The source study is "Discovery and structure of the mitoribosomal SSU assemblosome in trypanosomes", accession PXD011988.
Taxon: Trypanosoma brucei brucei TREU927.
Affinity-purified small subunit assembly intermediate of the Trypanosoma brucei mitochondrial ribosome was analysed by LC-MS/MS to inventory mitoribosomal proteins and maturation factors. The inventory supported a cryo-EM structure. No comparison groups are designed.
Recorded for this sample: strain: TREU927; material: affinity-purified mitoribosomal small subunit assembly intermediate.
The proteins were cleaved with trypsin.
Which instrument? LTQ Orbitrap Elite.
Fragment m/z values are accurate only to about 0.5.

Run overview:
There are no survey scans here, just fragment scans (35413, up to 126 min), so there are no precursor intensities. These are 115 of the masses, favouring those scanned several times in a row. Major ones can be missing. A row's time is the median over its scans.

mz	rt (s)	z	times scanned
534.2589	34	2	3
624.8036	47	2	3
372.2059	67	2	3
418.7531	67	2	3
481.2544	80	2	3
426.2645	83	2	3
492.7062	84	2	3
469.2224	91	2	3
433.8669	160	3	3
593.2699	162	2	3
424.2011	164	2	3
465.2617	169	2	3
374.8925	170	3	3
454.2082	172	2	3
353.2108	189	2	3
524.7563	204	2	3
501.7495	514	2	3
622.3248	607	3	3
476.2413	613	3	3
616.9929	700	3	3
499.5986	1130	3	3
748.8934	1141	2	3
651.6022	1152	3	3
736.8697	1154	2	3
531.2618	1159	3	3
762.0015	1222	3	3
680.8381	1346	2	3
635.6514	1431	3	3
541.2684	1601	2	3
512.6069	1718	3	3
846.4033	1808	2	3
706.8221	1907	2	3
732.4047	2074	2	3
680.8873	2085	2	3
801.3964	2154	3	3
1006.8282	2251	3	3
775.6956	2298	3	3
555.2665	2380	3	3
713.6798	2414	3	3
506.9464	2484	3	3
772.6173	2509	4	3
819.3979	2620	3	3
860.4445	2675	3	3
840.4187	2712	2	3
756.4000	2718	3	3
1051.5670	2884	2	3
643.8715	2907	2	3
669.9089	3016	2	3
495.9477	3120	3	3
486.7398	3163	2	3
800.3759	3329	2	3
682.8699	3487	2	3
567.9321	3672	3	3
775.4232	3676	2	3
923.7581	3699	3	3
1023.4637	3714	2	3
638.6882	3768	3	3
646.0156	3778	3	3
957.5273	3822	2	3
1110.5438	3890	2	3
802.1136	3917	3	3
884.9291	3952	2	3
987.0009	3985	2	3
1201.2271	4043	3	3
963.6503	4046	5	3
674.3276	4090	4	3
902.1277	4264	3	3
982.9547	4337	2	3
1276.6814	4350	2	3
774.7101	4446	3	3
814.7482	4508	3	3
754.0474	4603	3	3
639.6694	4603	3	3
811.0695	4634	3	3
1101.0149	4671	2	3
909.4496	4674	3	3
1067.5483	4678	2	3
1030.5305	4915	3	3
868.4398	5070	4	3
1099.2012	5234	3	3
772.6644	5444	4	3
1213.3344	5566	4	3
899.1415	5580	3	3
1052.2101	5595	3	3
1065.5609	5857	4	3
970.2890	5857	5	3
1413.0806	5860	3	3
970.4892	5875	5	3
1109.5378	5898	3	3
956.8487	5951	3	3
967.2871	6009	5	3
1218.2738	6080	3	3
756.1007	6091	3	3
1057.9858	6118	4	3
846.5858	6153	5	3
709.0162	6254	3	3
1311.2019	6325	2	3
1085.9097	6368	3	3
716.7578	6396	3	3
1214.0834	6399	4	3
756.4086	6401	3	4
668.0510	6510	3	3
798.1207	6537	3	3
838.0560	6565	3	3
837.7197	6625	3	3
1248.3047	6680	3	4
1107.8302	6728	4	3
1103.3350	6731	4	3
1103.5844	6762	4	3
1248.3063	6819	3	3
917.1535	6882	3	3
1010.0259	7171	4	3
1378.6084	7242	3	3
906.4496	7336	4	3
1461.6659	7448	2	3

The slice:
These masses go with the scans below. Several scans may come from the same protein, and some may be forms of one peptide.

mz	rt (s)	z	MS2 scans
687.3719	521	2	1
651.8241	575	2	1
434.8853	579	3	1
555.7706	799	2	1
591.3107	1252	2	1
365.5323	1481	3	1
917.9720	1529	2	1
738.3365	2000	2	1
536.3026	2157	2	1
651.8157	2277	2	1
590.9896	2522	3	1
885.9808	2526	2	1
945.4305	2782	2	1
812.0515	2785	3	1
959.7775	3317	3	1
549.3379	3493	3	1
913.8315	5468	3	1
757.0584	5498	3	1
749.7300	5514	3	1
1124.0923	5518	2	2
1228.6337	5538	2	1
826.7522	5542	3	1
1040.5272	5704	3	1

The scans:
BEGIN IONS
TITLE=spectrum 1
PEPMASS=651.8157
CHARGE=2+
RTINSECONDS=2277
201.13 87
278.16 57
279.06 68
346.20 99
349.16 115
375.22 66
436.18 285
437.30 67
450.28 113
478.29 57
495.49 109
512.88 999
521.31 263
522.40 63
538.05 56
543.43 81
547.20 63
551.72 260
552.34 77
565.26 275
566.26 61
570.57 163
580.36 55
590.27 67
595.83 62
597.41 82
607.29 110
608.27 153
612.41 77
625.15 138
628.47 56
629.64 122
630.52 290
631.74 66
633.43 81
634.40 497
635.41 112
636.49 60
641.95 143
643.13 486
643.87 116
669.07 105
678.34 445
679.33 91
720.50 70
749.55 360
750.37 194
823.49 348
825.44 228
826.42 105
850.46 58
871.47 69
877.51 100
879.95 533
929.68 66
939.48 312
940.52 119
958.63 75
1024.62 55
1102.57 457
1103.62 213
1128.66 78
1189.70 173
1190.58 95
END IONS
Proposed peptide: ISYNFLESSDK (secure, 99%)
Source protein: Cyclophilin-like protein, putative (Tb09.211.4880, Q38D22)
Assigned peaks: b2 (201.13), b3-H2O (346.20), y3 (349.16), y4 (436.18), y4 13C (437.30), a4 (450.28), b4 (478.29), y5-H2O (547.20), y9²⁺ (551.72), y5 (565.26), y5 13C (566.26), b5-H2O (607.29), b5-NH3 (608.27), parent-H2O²⁺ (643.13), y6 (678.34), y6 13C (679.33), b6-H2O (720.50), y7 (825.44), y7 13C (826.42), b7-NH3 (850.46), y8 (939.48), y8 13C (940.52), b9-NH3 (1024.62), y9 (1102.57), y9 13C (1103.62), y10 (1189.70), y10 13C (1190.58)

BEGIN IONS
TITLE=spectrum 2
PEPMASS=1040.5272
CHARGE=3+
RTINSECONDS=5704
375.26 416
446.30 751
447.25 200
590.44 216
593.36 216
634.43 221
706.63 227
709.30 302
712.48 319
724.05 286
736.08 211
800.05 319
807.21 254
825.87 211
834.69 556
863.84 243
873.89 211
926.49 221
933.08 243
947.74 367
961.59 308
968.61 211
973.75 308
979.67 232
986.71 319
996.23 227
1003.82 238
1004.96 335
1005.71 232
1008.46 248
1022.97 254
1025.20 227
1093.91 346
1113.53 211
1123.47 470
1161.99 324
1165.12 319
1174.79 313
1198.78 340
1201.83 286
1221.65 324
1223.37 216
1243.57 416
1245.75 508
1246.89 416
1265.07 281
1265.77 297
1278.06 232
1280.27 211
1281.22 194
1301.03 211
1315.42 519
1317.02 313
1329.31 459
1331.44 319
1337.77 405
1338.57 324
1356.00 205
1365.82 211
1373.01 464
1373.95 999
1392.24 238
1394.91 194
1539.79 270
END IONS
Proposed peptide: LRADQSATEVLTDAC(cam)DGAANLLQLFAPMK (probable, 90%)
Source protein: Translation initiation factor IF-2, putative (Tb08.30K1.810, Q57TS5)
Assigned peaks: y3 (375.26), y4 (446.30), y4 13C (447.25), y5 (593.36), y6 (706.63), y7 (834.69), b16²⁺ (873.89), y8 (947.74), y18²⁺ (968.61), b19²⁺ (973.75), y19²⁺ (1025.20), y10 (1174.79), y11 (1245.75), y11 13C (1246.89), y12 (1317.02), b25²⁺ (1337.77), y13-H2O (1356.00), y13 (1373.95)

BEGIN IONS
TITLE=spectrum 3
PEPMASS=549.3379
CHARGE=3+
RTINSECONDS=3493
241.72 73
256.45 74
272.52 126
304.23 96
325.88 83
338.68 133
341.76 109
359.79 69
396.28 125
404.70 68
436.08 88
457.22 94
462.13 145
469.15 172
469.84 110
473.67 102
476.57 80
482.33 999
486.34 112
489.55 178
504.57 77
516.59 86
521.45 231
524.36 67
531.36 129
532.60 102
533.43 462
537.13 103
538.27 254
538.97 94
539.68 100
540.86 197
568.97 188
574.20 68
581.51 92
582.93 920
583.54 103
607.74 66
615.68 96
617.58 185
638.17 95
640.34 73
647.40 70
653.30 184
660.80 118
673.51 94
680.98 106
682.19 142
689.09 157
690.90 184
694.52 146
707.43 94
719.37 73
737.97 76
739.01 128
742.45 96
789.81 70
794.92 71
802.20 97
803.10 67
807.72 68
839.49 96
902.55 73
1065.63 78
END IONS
Proposed peptide: RLPLTLIEEVPLPR (secure, 99%)
Source protein: Cyclophilin-like protein, putative (Tb09.211.4880, Q38D22)
Assigned peaks: y4²⁺ (241.72), b8²⁺ (469.15), y4 (482.33), y9²⁺ or b9²⁺ (533.43), y5 or b5 (581.51), b10²⁺ (582.93), y11²⁺ (640.34), y12²⁺ (689.09), b6 (694.52), b7 (807.72), y7 (839.49)

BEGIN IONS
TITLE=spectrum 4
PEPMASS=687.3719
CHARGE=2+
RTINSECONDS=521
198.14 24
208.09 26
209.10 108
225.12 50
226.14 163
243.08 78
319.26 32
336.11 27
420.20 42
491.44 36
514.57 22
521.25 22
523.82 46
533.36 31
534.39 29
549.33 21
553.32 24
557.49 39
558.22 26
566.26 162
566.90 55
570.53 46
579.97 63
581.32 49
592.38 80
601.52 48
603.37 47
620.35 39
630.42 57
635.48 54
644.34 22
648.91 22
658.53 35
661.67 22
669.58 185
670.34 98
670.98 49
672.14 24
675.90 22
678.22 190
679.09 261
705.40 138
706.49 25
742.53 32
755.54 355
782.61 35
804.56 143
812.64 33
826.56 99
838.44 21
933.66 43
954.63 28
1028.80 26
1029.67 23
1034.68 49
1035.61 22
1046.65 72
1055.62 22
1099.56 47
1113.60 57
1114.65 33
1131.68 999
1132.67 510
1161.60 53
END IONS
Proposed peptide: NKPTEVLTATGSR (secure, 99%)
Source protein: Prohibitin (Tb10.70.2920, Q4FKP3)
Assigned peaks: b2-H2O (225.12), b2-NH3 (226.14), y3 (319.26), y4 (420.20), y5 (491.44), b5-NH3 (553.32), y11²⁺ (566.26), y6 (592.38), y12²⁺ (630.42), b6 (669.58), parent-H2O²⁺ (678.22), y7 (705.40), y7 13C (706.49), b7 (782.61), y8 (804.56), y9 (933.66), b9 (954.63), y10 (1034.68), y10 13C (1035.61), b10 (1055.62), y11-H2O (1113.60), y11 (1131.68), y11 13C (1132.67)

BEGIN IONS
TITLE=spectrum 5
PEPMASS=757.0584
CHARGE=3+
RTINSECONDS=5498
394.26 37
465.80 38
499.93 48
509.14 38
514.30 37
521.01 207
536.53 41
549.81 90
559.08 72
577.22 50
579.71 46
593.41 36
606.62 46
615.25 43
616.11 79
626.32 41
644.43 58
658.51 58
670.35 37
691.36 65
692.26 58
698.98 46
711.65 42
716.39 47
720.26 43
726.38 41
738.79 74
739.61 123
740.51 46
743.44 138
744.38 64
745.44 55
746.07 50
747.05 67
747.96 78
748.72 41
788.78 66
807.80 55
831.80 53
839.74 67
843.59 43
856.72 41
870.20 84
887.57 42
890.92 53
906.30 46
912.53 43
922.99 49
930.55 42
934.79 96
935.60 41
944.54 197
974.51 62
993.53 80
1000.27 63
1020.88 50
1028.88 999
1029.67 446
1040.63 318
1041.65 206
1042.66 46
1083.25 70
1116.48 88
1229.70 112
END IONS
Proposed peptide: NVGMEYAETVLPSLVNEIIR with a sodium ion in place of a proton (+21.982 Da); the site is not settled (probable, 90%)
Source protein: Prohibitin (Tb10.70.2920, Q4FKP3)
Assigned peaks: y9²⁺ (521.01), b10-H2O²⁺ (549.81), y5 (644.43), y6 (743.44), y6 13C (744.38), y15²⁺ (870.20), y16²⁺ or b17²⁺ (934.79), y18²⁺ (1028.88), y9 (1040.63), y9 13C (1041.65), b10 (1116.48), b11 (1229.70)

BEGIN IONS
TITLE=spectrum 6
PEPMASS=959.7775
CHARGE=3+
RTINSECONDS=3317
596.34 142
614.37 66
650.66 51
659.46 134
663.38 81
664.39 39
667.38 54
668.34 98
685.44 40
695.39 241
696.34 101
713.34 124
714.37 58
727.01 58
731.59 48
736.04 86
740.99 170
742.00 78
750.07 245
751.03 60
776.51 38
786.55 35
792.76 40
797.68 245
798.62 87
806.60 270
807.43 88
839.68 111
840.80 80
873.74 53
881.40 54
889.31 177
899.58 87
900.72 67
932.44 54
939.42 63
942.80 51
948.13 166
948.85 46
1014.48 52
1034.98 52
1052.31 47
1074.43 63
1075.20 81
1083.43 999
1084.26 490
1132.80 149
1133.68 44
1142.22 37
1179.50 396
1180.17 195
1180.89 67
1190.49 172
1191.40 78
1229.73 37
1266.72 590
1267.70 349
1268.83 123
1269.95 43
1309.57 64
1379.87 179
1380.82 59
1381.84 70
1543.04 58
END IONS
Proposed peptide: EMTHDVPGFSPHYLPTEYLGTGSWR (secure, 99%)
Source protein: Cyclophilin-like protein, putative (Tb09.211.4880, Q38D22)
Assigned peaks: b5-H2O (596.34), b5 (614.37), b12-H2O²⁺ (659.46), y6 (663.38), y6 13C (664.39), b12²⁺ (668.34), b6-H2O (695.39), b6-H2O 13C (696.34), b6 (713.34), b6 13C (714.37), b13-H2O²⁺ (740.99), b13²⁺ (750.07), y7 (776.51), b14-H2O²⁺ (797.68), b14²⁺ (806.60), y15²⁺ (889.31), y16²⁺ (932.44), y8 (939.42), b9 (1014.48), y19²⁺ (1083.43), y20²⁺ (1132.80), y21²⁺ (1190.49), y11 (1266.72), y11 13C (1267.70), y12 (1379.87), y12 13C (1380.82)

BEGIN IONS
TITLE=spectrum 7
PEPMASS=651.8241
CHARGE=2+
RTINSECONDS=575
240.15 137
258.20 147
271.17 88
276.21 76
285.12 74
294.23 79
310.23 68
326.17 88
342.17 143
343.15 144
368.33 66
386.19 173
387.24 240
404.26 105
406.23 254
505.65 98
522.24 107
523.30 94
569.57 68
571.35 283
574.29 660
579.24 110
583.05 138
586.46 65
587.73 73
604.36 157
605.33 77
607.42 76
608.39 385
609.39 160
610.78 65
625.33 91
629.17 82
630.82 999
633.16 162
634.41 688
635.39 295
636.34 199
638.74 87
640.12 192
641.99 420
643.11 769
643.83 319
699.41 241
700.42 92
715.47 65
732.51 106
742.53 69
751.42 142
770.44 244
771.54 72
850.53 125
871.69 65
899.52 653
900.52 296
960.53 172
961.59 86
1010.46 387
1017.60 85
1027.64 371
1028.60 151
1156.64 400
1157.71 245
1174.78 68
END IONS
Proposed peptide: WRVEQAEQEK (secure, 99%)
Source protein: Prohibitin (Tb10.70.2920, Q4FKP3)
Assigned peaks: y2-H2O (258.20), y2 (276.21), b2-NH3 (326.17), b2 (343.15), y3-NH3 (387.24), y3 (404.26), b4 (571.35), y5-H2O (586.46), y5 (604.36), y5 13C (605.33), parent-H2O²⁺ (643.11), b5 (699.41), b5 13C (700.42), y6-NH3 (715.47), y6 (732.51), a6 (742.53), b6 (770.44), b6 13C (771.54), b7 (899.52), b7 13C (900.52), y8 (960.53), y8 13C (961.59), b8 (1027.64), b8 13C (1028.60), b9 (1156.64), b9 13C (1157.71)

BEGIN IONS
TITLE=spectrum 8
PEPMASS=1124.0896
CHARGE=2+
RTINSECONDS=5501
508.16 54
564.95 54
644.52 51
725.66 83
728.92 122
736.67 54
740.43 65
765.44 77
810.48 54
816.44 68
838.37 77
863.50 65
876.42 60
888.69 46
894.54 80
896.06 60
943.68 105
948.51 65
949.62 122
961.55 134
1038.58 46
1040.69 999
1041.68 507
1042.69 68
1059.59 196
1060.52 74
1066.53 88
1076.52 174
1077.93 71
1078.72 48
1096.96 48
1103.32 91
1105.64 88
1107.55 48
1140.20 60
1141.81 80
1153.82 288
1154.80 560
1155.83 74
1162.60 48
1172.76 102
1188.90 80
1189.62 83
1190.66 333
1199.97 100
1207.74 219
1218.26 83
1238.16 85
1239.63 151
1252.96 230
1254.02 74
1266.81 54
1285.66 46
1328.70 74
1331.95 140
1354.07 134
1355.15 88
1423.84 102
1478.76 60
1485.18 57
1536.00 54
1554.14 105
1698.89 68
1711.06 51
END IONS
Compared with scan 5, the neutral mass is about 21.99 Da lighter. Shared peaks include scan 5's y5 and y9. Shifted by that mass: scan 5's b11 to 1207.74.
Proposed peptide: NVGMEYAETVLPSLVNEIIR (probable, 90%)
Source protein: Prohibitin (Tb10.70.2920, Q4FKP3)
Assigned peaks: y5 (644.52), y6-H2O (725.66), b7 (765.44), b8-H2O (876.42), b8 (894.54), y8 (943.68), y9 (1040.69), y9 13C (1041.68), y10 (1153.82), b11-H2O (1189.62), b11-NH3 (1190.66), b11 (1207.74), y11 (1252.96), y11 13C (1254.02), y12 (1354.07), y12 13C (1355.15), y14-H2O (1536.00), y14 (1554.14)

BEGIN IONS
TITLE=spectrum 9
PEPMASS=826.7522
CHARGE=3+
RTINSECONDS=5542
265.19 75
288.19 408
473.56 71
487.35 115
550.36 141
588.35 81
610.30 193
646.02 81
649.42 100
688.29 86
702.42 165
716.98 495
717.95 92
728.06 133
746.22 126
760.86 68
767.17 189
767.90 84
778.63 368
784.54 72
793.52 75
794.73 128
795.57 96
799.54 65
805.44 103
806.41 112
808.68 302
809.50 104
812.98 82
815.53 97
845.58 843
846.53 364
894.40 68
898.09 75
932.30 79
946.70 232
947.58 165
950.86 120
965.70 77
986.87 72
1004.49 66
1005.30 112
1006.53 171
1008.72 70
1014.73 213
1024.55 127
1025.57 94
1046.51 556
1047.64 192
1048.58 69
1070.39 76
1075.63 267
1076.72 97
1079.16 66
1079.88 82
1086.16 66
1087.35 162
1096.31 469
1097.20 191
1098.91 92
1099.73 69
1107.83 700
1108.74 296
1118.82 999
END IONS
Proposed peptide: unknown

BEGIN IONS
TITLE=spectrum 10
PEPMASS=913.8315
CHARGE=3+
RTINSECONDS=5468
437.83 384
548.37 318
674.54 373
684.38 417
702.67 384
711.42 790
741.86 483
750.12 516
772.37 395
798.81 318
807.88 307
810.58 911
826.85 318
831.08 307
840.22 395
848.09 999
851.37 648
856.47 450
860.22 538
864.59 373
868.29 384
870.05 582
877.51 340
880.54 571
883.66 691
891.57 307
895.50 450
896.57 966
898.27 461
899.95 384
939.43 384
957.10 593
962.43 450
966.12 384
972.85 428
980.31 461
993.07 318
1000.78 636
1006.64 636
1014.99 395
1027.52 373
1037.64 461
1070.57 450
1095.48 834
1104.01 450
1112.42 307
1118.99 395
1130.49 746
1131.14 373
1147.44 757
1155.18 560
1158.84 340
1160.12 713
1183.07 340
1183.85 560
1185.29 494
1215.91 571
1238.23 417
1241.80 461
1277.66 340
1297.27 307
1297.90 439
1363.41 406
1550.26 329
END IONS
Proposed peptide: RLGNFGDIAGLTALVGFGGLVC(cam)AGLYK (probable, 90%)
Source protein: Prohibitin (Tb10.70.2920, Q4FKP3)
Assigned peaks: y6 (711.42), b15²⁺ (750.12), y7 (810.58), y17²⁺ (870.05), b18²⁺ (880.54), y10 (1037.64), b22²⁺ (1095.48), b25²⁺ or b12 (1215.91), y12 (1241.80), b26²⁺ (1297.27)

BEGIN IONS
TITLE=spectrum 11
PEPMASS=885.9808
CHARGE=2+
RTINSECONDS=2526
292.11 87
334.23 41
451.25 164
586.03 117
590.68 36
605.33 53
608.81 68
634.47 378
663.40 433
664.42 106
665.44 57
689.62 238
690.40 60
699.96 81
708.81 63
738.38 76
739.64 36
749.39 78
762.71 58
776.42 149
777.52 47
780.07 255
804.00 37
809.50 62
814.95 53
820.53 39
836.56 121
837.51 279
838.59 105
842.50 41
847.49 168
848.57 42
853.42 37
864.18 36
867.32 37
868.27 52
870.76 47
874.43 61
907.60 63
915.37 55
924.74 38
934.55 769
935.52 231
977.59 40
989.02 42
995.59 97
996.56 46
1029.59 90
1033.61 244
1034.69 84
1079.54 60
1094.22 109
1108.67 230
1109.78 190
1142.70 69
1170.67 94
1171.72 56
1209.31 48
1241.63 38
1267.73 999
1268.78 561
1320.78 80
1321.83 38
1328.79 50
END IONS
Proposed peptide: VLYQPHVSALPDIYR (secure, 99%)
Source protein: Prohibitin (Tb10.70.2920, Q4FKP3)
Assigned peaks: y3 (451.25), y10²⁺ (586.03), y11²⁺ (634.47), y5 (663.40), y5 13C (664.42), y12-H2O²⁺ (689.62), b6 (738.38), y6 (776.42), y6 13C (777.52), y13²⁺ (780.07), a7 (809.50), b7-NH3 (820.53), y14²⁺ (836.56), b7 (837.51), b7 13C (838.59), y7 (847.49), y7 13C (848.57), b8-NH3 (907.60), y8 (934.55), y8 13C (935.52), b9-H2O (977.59), b9 (995.59), b9 13C (996.56), y9 (1033.61), y9 13C (1034.69), b10 (1108.67), b10 13C (1109.78), y10 (1170.67), y10 13C (1171.72), y11 (1267.73), y11 13C (1268.78), b12 (1320.78), b12 13C (1321.83)

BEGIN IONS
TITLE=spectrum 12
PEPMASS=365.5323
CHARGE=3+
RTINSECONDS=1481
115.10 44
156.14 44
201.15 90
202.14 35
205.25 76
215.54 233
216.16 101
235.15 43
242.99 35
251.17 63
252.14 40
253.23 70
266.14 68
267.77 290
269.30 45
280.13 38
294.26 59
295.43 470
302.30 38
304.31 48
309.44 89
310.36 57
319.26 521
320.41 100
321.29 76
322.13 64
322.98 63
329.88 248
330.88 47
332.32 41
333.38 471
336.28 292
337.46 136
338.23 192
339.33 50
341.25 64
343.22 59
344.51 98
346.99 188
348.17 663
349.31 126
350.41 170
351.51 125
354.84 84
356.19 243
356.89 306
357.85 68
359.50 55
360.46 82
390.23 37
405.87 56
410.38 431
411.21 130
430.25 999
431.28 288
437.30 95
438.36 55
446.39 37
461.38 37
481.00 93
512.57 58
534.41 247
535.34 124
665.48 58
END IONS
Proposed peptide: SHIVPMPWK (probable, 90%)
Source protein: Cyclophilin-like protein, putative (Tb09.211.4880, Q38D22)
Assigned peaks: b5²⁺ (267.77), y5²⁺ (329.88), y2 or b6²⁺ (333.38), b3 (338.23), y3 (430.25), y3 13C (431.28), b4 (437.30), b5 (534.41), b6 (665.48)

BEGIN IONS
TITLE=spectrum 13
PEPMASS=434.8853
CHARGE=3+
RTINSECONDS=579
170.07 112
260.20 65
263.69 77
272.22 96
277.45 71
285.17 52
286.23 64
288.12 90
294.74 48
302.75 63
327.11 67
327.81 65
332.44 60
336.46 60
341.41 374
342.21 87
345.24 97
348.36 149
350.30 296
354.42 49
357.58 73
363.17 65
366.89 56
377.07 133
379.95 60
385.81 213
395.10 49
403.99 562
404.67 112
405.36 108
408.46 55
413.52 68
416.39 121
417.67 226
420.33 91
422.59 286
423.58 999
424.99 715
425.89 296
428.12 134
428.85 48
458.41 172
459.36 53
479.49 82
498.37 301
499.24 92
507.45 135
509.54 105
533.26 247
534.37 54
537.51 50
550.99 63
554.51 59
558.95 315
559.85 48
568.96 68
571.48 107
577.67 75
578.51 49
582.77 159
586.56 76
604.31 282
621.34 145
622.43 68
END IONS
Same neutral mass as scan 7, in a different charge state and at about the same time. Shared peaks include that scan's b4, y3 and y5.
Proposed peptide: WRVEQAEQEK (probable, 95%)
Source protein: Prohibitin (Tb10.70.2920, Q4FKP3)
Assigned peaks: y5²⁺ (302.75), b5-H2O²⁺ (341.41), b5²⁺ (350.30), b6²⁺ (385.81), y3 (403.99), y4 (533.26), y4 13C (534.37), y9²⁺ (558.95), b4 (571.48), y5 (604.31)

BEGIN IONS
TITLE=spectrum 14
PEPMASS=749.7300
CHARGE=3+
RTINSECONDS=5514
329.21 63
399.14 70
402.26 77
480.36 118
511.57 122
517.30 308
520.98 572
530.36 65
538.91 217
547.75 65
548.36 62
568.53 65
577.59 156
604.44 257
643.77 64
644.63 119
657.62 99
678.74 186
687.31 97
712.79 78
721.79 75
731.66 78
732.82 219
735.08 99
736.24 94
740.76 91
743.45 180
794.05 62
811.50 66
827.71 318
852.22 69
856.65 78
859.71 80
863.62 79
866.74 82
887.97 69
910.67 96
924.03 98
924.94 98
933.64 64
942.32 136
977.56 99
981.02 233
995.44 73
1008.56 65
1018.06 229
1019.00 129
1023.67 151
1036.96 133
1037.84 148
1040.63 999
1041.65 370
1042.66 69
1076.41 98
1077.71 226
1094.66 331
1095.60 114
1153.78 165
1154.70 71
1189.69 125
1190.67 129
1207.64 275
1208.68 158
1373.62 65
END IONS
The same neutral mass as scan 8, at another charge and at about the same time. Recurring here: scan 8's b11, y9 and y10.
Proposed peptide: NVGMEYAETVLPSLVNEIIR (probable, 90%)
Source protein: Prohibitin (Tb10.70.2920, Q4FKP3)
Assigned peaks: b4 (402.26), y9²⁺ (520.98), y4 (530.36), b10-H2O²⁺ (538.91), b10²⁺ (547.75), y10-H2O²⁺ (568.53), y10²⁺ (577.59), b11²⁺ (604.44), y6 (743.45), y7 (856.65), b16²⁺ (859.71), b9-H2O (977.56), b9 (995.44), y18-H2O²⁺ (1008.56), y9-NH3 (1023.67), b19²⁺ (1036.96), y9 (1040.63), y9 13C (1041.65), b10 (1094.66), b10 13C (1095.60), y10 (1153.78), y10 13C (1154.70), b11 (1207.64), b11 13C (1208.68), b13-H2O (1373.62)

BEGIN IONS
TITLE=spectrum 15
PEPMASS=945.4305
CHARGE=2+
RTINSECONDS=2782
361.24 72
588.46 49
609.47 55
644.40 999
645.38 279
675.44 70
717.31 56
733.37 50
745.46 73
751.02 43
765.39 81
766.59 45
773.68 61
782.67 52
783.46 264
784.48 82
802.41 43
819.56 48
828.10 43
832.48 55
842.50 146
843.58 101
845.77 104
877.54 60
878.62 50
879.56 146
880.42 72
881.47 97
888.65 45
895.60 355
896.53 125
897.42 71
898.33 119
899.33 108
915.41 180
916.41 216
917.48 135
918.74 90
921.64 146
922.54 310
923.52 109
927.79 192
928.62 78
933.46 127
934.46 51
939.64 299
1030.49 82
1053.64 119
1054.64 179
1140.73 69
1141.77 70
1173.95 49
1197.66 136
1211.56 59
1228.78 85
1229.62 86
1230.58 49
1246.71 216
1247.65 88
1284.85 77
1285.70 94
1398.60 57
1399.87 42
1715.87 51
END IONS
Proposed peptide: EAGSFNSGSNPPTPWWR (secure, 99%)
Source protein: Cyclophilin-like protein, putative (Tb09.211.4880, Q38D22)
Assigned peaks: y2 (361.24), b6-H2O (588.46), y4 (644.40), y4 13C (645.38), b7-H2O (675.44), b8-NH3 (733.37), y5 (745.46), y13²⁺ (773.68), b9-H2O (819.56), y6 (842.50), y6 13C (843.58), y15²⁺ (845.77), y7-H2O (921.64), y7-NH3 (922.54), y7-NH3 13C (923.52), b10-H2O (933.46), y7 (939.64), b11-H2O (1030.49), y8 (1053.64), y9 (1140.73), y10 (1197.66), b13-NH3 (1229.62), b13-NH3 13C (1230.58), b13 (1246.71), b13 13C (1247.65), y12 (1398.60), b16 (1715.87)

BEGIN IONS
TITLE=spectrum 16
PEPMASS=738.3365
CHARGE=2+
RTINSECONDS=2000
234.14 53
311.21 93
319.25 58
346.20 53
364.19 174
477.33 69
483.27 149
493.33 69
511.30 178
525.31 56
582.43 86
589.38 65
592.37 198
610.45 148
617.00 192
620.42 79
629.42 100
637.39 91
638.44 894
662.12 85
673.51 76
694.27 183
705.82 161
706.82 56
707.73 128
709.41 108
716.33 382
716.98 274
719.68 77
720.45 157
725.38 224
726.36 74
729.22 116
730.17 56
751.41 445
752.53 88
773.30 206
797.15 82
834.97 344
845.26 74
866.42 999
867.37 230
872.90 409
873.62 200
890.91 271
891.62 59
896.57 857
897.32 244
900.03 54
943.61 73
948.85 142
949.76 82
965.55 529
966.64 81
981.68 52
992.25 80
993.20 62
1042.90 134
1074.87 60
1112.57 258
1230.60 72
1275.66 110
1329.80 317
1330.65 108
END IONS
Proposed peptide: SIYFVDGGC(cam)C(cam)AVK (secure, 99%)
Source protein: Prohibitin (Tb10.70.2920, Q4FKP3)
Assigned peaks: b3-H2O (346.20), b3 (364.19), y4 (477.33), a4 or y9²⁺ (483.27), b4-H2O (493.33), b4 (511.30), a5 (582.43), b5-H2O (592.37), b5 (610.45), y5-NH3 (620.42), y11-H2O²⁺ (629.42), y5 (637.39), y11²⁺ (638.44), y6 (694.27), b6 (725.38), b6 13C (726.36), parent-H2O²⁺ (729.22), y7 (751.41), y7 13C (752.53), y8 (866.42), y8 13C (867.37), y9 (965.55), y9 13C (966.64), y10 (1112.57), b11 (1230.60), y11 (1275.66), b12 (1329.80), b12 13C (1330.65)

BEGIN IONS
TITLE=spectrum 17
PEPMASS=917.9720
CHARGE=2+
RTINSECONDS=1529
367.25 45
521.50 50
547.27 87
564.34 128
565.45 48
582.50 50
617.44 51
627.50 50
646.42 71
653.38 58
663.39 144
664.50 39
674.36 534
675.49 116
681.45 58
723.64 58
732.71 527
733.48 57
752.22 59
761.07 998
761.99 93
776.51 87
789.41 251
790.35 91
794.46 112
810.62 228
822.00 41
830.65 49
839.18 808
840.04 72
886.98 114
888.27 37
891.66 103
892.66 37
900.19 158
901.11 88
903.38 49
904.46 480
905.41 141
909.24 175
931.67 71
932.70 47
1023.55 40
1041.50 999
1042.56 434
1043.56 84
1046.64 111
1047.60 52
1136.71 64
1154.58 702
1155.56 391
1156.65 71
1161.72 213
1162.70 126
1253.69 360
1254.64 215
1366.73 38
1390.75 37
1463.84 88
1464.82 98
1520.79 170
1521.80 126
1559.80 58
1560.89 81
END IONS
Proposed peptide: SAGVGPIVIHDDGGNAVTR (secure, 99%)
Source protein: Cyclophilin-like protein, putative (Tb09.211.4880, Q38D22)
Assigned peaks: y10²⁺ (521.50), b7-H2O (564.34), b7-H2O 13C (565.45), b7 (582.50), y6 (617.44), y12²⁺ (627.50), a8 (653.38), b8-H2O (663.39), b8-H2O 13C (664.50), y7 (674.36), y7 13C (675.49), b8 (681.45), y14²⁺ (732.71), y15²⁺ (761.07), b9-H2O (776.51), y8 (789.41), y8 13C (790.35), b9 (794.46), y16²⁺ (810.62), y17²⁺ (839.18), y9 (904.46), y9 13C (905.41), parent-H2O²⁺ (909.24), b10 (931.67), b10 13C (932.70), y10-H2O (1023.55), y10 (1041.50), y10 13C (1042.56), b11 (1046.64), b11 13C (1047.60), y11-H2O (1136.71), y11 (1154.58), y11 13C (1155.56), b12 (1161.72), b12 13C (1162.70), y12 (1253.69), y12 13C (1254.64), y13 (1366.73), y14 (1463.84), y14 13C (1464.82), y15 (1520.79), y15 13C (1521.80), b17 (1559.80)

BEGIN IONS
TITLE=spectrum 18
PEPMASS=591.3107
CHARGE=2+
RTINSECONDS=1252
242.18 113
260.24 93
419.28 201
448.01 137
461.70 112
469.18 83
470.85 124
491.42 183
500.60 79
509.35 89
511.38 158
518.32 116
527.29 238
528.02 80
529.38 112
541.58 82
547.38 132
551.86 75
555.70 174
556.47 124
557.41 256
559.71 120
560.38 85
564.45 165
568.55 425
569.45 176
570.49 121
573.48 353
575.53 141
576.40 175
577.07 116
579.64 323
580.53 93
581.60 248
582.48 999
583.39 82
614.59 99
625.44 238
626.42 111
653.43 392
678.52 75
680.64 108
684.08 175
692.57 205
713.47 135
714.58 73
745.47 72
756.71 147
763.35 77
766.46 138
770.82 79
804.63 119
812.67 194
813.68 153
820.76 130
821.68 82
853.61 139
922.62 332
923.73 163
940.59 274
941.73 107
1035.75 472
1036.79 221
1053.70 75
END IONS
Proposed peptide: GALSSIAYGTNK (secure, 99%)
Source protein: Cyclophilin-like protein, putative (Tb09.211.4880, Q38D22)
Assigned peaks: b3 (242.18), y4 (419.28), y9²⁺ (470.85), b6-H2O (511.38), b6 (529.38), y6 (653.43), b8-H2O (745.47), b8 (763.35), y7 (766.46), y8 (853.61), y9 (940.59), y9 13C (941.73), b11 (1035.75), b11 13C (1036.79), y10 (1053.70)

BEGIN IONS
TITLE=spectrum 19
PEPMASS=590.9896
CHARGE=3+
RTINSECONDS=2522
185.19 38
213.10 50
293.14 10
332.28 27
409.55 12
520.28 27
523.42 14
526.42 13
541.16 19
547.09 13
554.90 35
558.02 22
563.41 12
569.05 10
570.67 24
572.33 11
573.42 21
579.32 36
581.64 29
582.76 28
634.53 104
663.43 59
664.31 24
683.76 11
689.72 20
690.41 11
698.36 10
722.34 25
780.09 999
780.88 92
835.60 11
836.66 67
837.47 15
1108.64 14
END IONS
Same neutral mass as scan 11, at another charge and at about the same time. Shared peaks include scan 11's b10, y5, y11²⁺, y13²⁺ and y14²⁺.
Proposed peptide: VLYQPHVSALPDIYR (probable, 90%)
Source protein: Prohibitin (Tb10.70.2920, Q4FKP3)
Assigned peaks: a2 (185.19), b2 (213.10), y5²⁺ (332.28), b10²⁺ (554.90), y14³⁺ (558.02), a5 (573.42), y11²⁺ (634.53), y5 (663.43), y5 13C (664.31), y13²⁺ (780.09), y14²⁺ (836.66), b10 (1108.64)

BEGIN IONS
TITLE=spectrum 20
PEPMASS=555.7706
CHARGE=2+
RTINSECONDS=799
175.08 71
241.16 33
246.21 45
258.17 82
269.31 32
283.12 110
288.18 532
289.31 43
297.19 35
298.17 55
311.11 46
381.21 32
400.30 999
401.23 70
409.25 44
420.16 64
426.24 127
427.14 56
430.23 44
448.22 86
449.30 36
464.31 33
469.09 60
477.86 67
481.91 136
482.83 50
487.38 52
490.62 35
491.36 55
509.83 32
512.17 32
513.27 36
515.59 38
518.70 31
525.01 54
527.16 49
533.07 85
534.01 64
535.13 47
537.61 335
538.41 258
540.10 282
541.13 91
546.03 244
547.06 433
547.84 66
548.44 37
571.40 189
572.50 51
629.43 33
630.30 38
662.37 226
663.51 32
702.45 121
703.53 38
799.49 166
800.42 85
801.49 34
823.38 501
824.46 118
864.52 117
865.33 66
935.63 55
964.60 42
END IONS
Proposed peptide: GVDHMPADLR (probable, 90%)
Source protein: Cyclophilin-like protein, putative (Tb09.211.4880, Q38D22)
Assigned peaks: y1 (175.08), y2 (288.18), a4 (381.21), b4 (409.25), b5 (540.10), b5 13C (541.13), parent-H2O²⁺ (547.06), y5 (571.40), y5 13C (572.50), y6 (702.45), y6 13C (703.53), b8 (823.38), b8 13C (824.46)

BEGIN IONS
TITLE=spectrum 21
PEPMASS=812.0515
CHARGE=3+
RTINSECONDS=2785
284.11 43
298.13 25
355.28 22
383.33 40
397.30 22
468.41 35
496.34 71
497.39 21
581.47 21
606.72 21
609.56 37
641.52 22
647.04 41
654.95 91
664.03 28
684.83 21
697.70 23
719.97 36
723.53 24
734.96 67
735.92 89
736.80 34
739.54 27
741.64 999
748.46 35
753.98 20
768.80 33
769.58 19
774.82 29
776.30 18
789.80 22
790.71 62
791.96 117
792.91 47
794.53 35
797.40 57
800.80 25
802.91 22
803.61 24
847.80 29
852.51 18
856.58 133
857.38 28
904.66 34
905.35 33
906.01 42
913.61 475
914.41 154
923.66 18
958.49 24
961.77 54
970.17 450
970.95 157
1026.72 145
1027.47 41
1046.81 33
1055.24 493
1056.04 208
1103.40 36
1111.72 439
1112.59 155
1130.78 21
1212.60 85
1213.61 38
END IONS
Proposed peptide: IVIGLLNENC(cam)PHYC(cam)EYFHR (secure, 99%)
Source protein: Cyclophilin-like protein, putative (Tb09.211.4880, Q38D22)
Assigned peaks: b4 (383.33), b5 (496.34), b5 13C (497.39), y9²⁺ (654.95), b7 (723.53), y10²⁺ (734.96), y17³⁺ (741.64), y11²⁺ (791.96), b8 (852.51), y12²⁺ (856.58), y13²⁺ (913.61), y14²⁺ (970.17), y15²⁺ (1026.72), y16²⁺ (1055.24), y17²⁺ (1111.72)

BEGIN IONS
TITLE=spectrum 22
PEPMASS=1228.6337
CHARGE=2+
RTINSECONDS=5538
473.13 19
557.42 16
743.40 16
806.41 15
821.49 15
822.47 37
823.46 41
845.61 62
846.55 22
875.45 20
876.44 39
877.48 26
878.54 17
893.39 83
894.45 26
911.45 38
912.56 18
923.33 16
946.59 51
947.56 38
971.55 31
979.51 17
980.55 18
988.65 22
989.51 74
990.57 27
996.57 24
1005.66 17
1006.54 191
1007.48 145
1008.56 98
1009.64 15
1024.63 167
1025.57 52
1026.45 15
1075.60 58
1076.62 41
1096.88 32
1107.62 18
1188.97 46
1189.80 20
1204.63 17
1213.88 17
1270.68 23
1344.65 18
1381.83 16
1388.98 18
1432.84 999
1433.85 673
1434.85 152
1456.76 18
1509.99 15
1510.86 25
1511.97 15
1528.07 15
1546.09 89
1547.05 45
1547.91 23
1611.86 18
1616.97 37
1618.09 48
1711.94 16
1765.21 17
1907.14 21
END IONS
Proposed peptide: TYGEGANFAIPFLETPVVFDIR (probable, 90%)
Source protein: Prohibitin (Tb10.70.2920, Q4FKP3)
Assigned peaks: b8-H2O (822.47), b8-NH3 (823.46), y7 (845.61), y7 13C (846.55), b9-H2O (893.39), b9 (911.45), b9 13C (912.56), y8 (946.59), y8 13C (947.56), a10 (996.57), b10-H2O (1006.54), b10 (1024.63), b10 13C (1025.57), y9 (1075.60), y9 13C (1076.62), y20²⁺ (1096.88), y12 (1432.84), y12 13C (1433.85), b14 (1510.86), b14 13C (1511.97), y13 (1546.09), y13 13C (1547.05), b15 (1611.86), y14 (1616.97), b18 (1907.14)

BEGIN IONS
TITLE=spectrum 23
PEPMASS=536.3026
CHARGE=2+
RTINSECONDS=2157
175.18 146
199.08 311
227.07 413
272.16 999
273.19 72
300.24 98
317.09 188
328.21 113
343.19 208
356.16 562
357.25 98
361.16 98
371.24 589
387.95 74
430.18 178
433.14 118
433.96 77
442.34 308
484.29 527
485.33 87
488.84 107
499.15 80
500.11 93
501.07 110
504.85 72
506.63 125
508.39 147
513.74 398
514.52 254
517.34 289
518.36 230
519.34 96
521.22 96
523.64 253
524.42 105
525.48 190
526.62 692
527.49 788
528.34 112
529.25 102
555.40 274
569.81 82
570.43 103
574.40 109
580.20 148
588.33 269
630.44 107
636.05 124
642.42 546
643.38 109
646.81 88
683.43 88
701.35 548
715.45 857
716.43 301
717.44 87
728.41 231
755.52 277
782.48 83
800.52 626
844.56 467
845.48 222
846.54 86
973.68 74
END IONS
Proposed peptide: GMQLSAIVPR (secure, 99%)
Source protein: Cyclophilin-like protein, putative (Tb09.211.4880, Q38D22)
Assigned peaks: y1 (175.18), y2 (272.16), b3 (317.09), y3 (371.24), b4 (430.18), y8²⁺ (442.34), y4 (484.29), y4 13C (485.33), b5 (517.34), parent-H2O²⁺ (527.49), y5 (555.40), b6 (588.33), y6 (642.42), y6 13C (643.38), b7-H2O (683.43), b7 (701.35), y7 (755.52), b8-H2O (782.48), b8 (800.52)

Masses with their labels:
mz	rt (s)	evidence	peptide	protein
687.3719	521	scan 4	NKPTEVLTATGSR	Prohibitin (Q4FKP3)
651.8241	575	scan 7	WRVEQAEQEK	Prohibitin (Q4FKP3)
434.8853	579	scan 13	WRVEQAEQEK	Prohibitin (Q4FKP3)
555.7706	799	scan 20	GVDHMPADLR	Cyclophilin-like protein, putative (Q38D22)
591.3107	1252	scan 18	GALSSIAYGTNK	Cyclophilin-like protein, putative (Q38D22)
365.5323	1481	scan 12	SHIVPMPWK	Cyclophilin-like protein, putative (Q38D22)
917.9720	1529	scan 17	SAGVGPIVIHDDGGNAVTR	Cyclophilin-like protein, putative (Q38D22)
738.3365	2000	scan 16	SIYFVDGGC(cam)C(cam)AVK	Prohibitin (Q4FKP3)
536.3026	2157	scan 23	GMQLSAIVPR	Cyclophilin-like protein, putative (Q38D22)
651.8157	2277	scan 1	ISYNFLESSDK	Cyclophilin-like protein, putative (Q38D22)
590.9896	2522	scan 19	VLYQPHVSALPDIYR	Prohibitin (Q4FKP3)
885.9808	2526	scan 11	VLYQPHVSALPDIYR	Prohibitin (Q4FKP3)
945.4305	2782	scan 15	EAGSFNSGSNPPTPWWR	Cyclophilin-like protein, putative (Q38D22)
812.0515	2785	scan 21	IVIGLLNENC(cam)PHYC(cam)EYFHR	Cyclophilin-like protein, putative (Q38D22)
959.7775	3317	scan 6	EMTHDVPGFSPHYLPTEYLGTGSWR	Cyclophilin-like protein, putative (Q38D22)
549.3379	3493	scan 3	RLPLTLIEEVPLPR	Cyclophilin-like protein, putative (Q38D22)
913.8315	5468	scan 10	RLGNFGDIAGLTALVGFGGLVC(cam)AGLYK	Prohibitin (Q4FKP3)
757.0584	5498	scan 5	NVGMEYAETVLPSLVNEIIR with a sodium ion in place of a proton (+21.982 Da) (unlocalised)	Prohibitin (Q4FKP3)
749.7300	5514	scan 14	NVGMEYAETVLPSLVNEIIR	Prohibitin (Q4FKP3)
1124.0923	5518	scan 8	NVGMEYAETVLPSLVNEIIR	Prohibitin (Q4FKP3)
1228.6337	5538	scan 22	TYGEGANFAIPFLETPVVFDIR	Prohibitin (Q4FKP3)
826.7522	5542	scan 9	unknown	-
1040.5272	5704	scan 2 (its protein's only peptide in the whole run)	LRADQSATEVLTDAC(cam)DGAANLLQLFAPMK	Tb08.30K1.810 (rests on one peptide)

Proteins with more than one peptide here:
- Scans 1, 3, 6, 12, 15, 17, 18, 20, 21 and 23: 10 peptides of Cyclophilin-like protein, putative (Tb09.211.4880, Q38D22). These scans cover residues 55-73, 76-89, 145-154, 173-191, 205-214, 224-260, 321-329, 347-357 and 366-382 of its 384 residues.
- Scans 4, 5, 7, 8, 10, 11, 13, 14, 16, 19 and 22: 7 peptides of Prohibitin (Tb10.70.2920, Q4FKP3). These scans cover residues 20-59, 70-104, 115-149 and 219-228 of its 295 residues.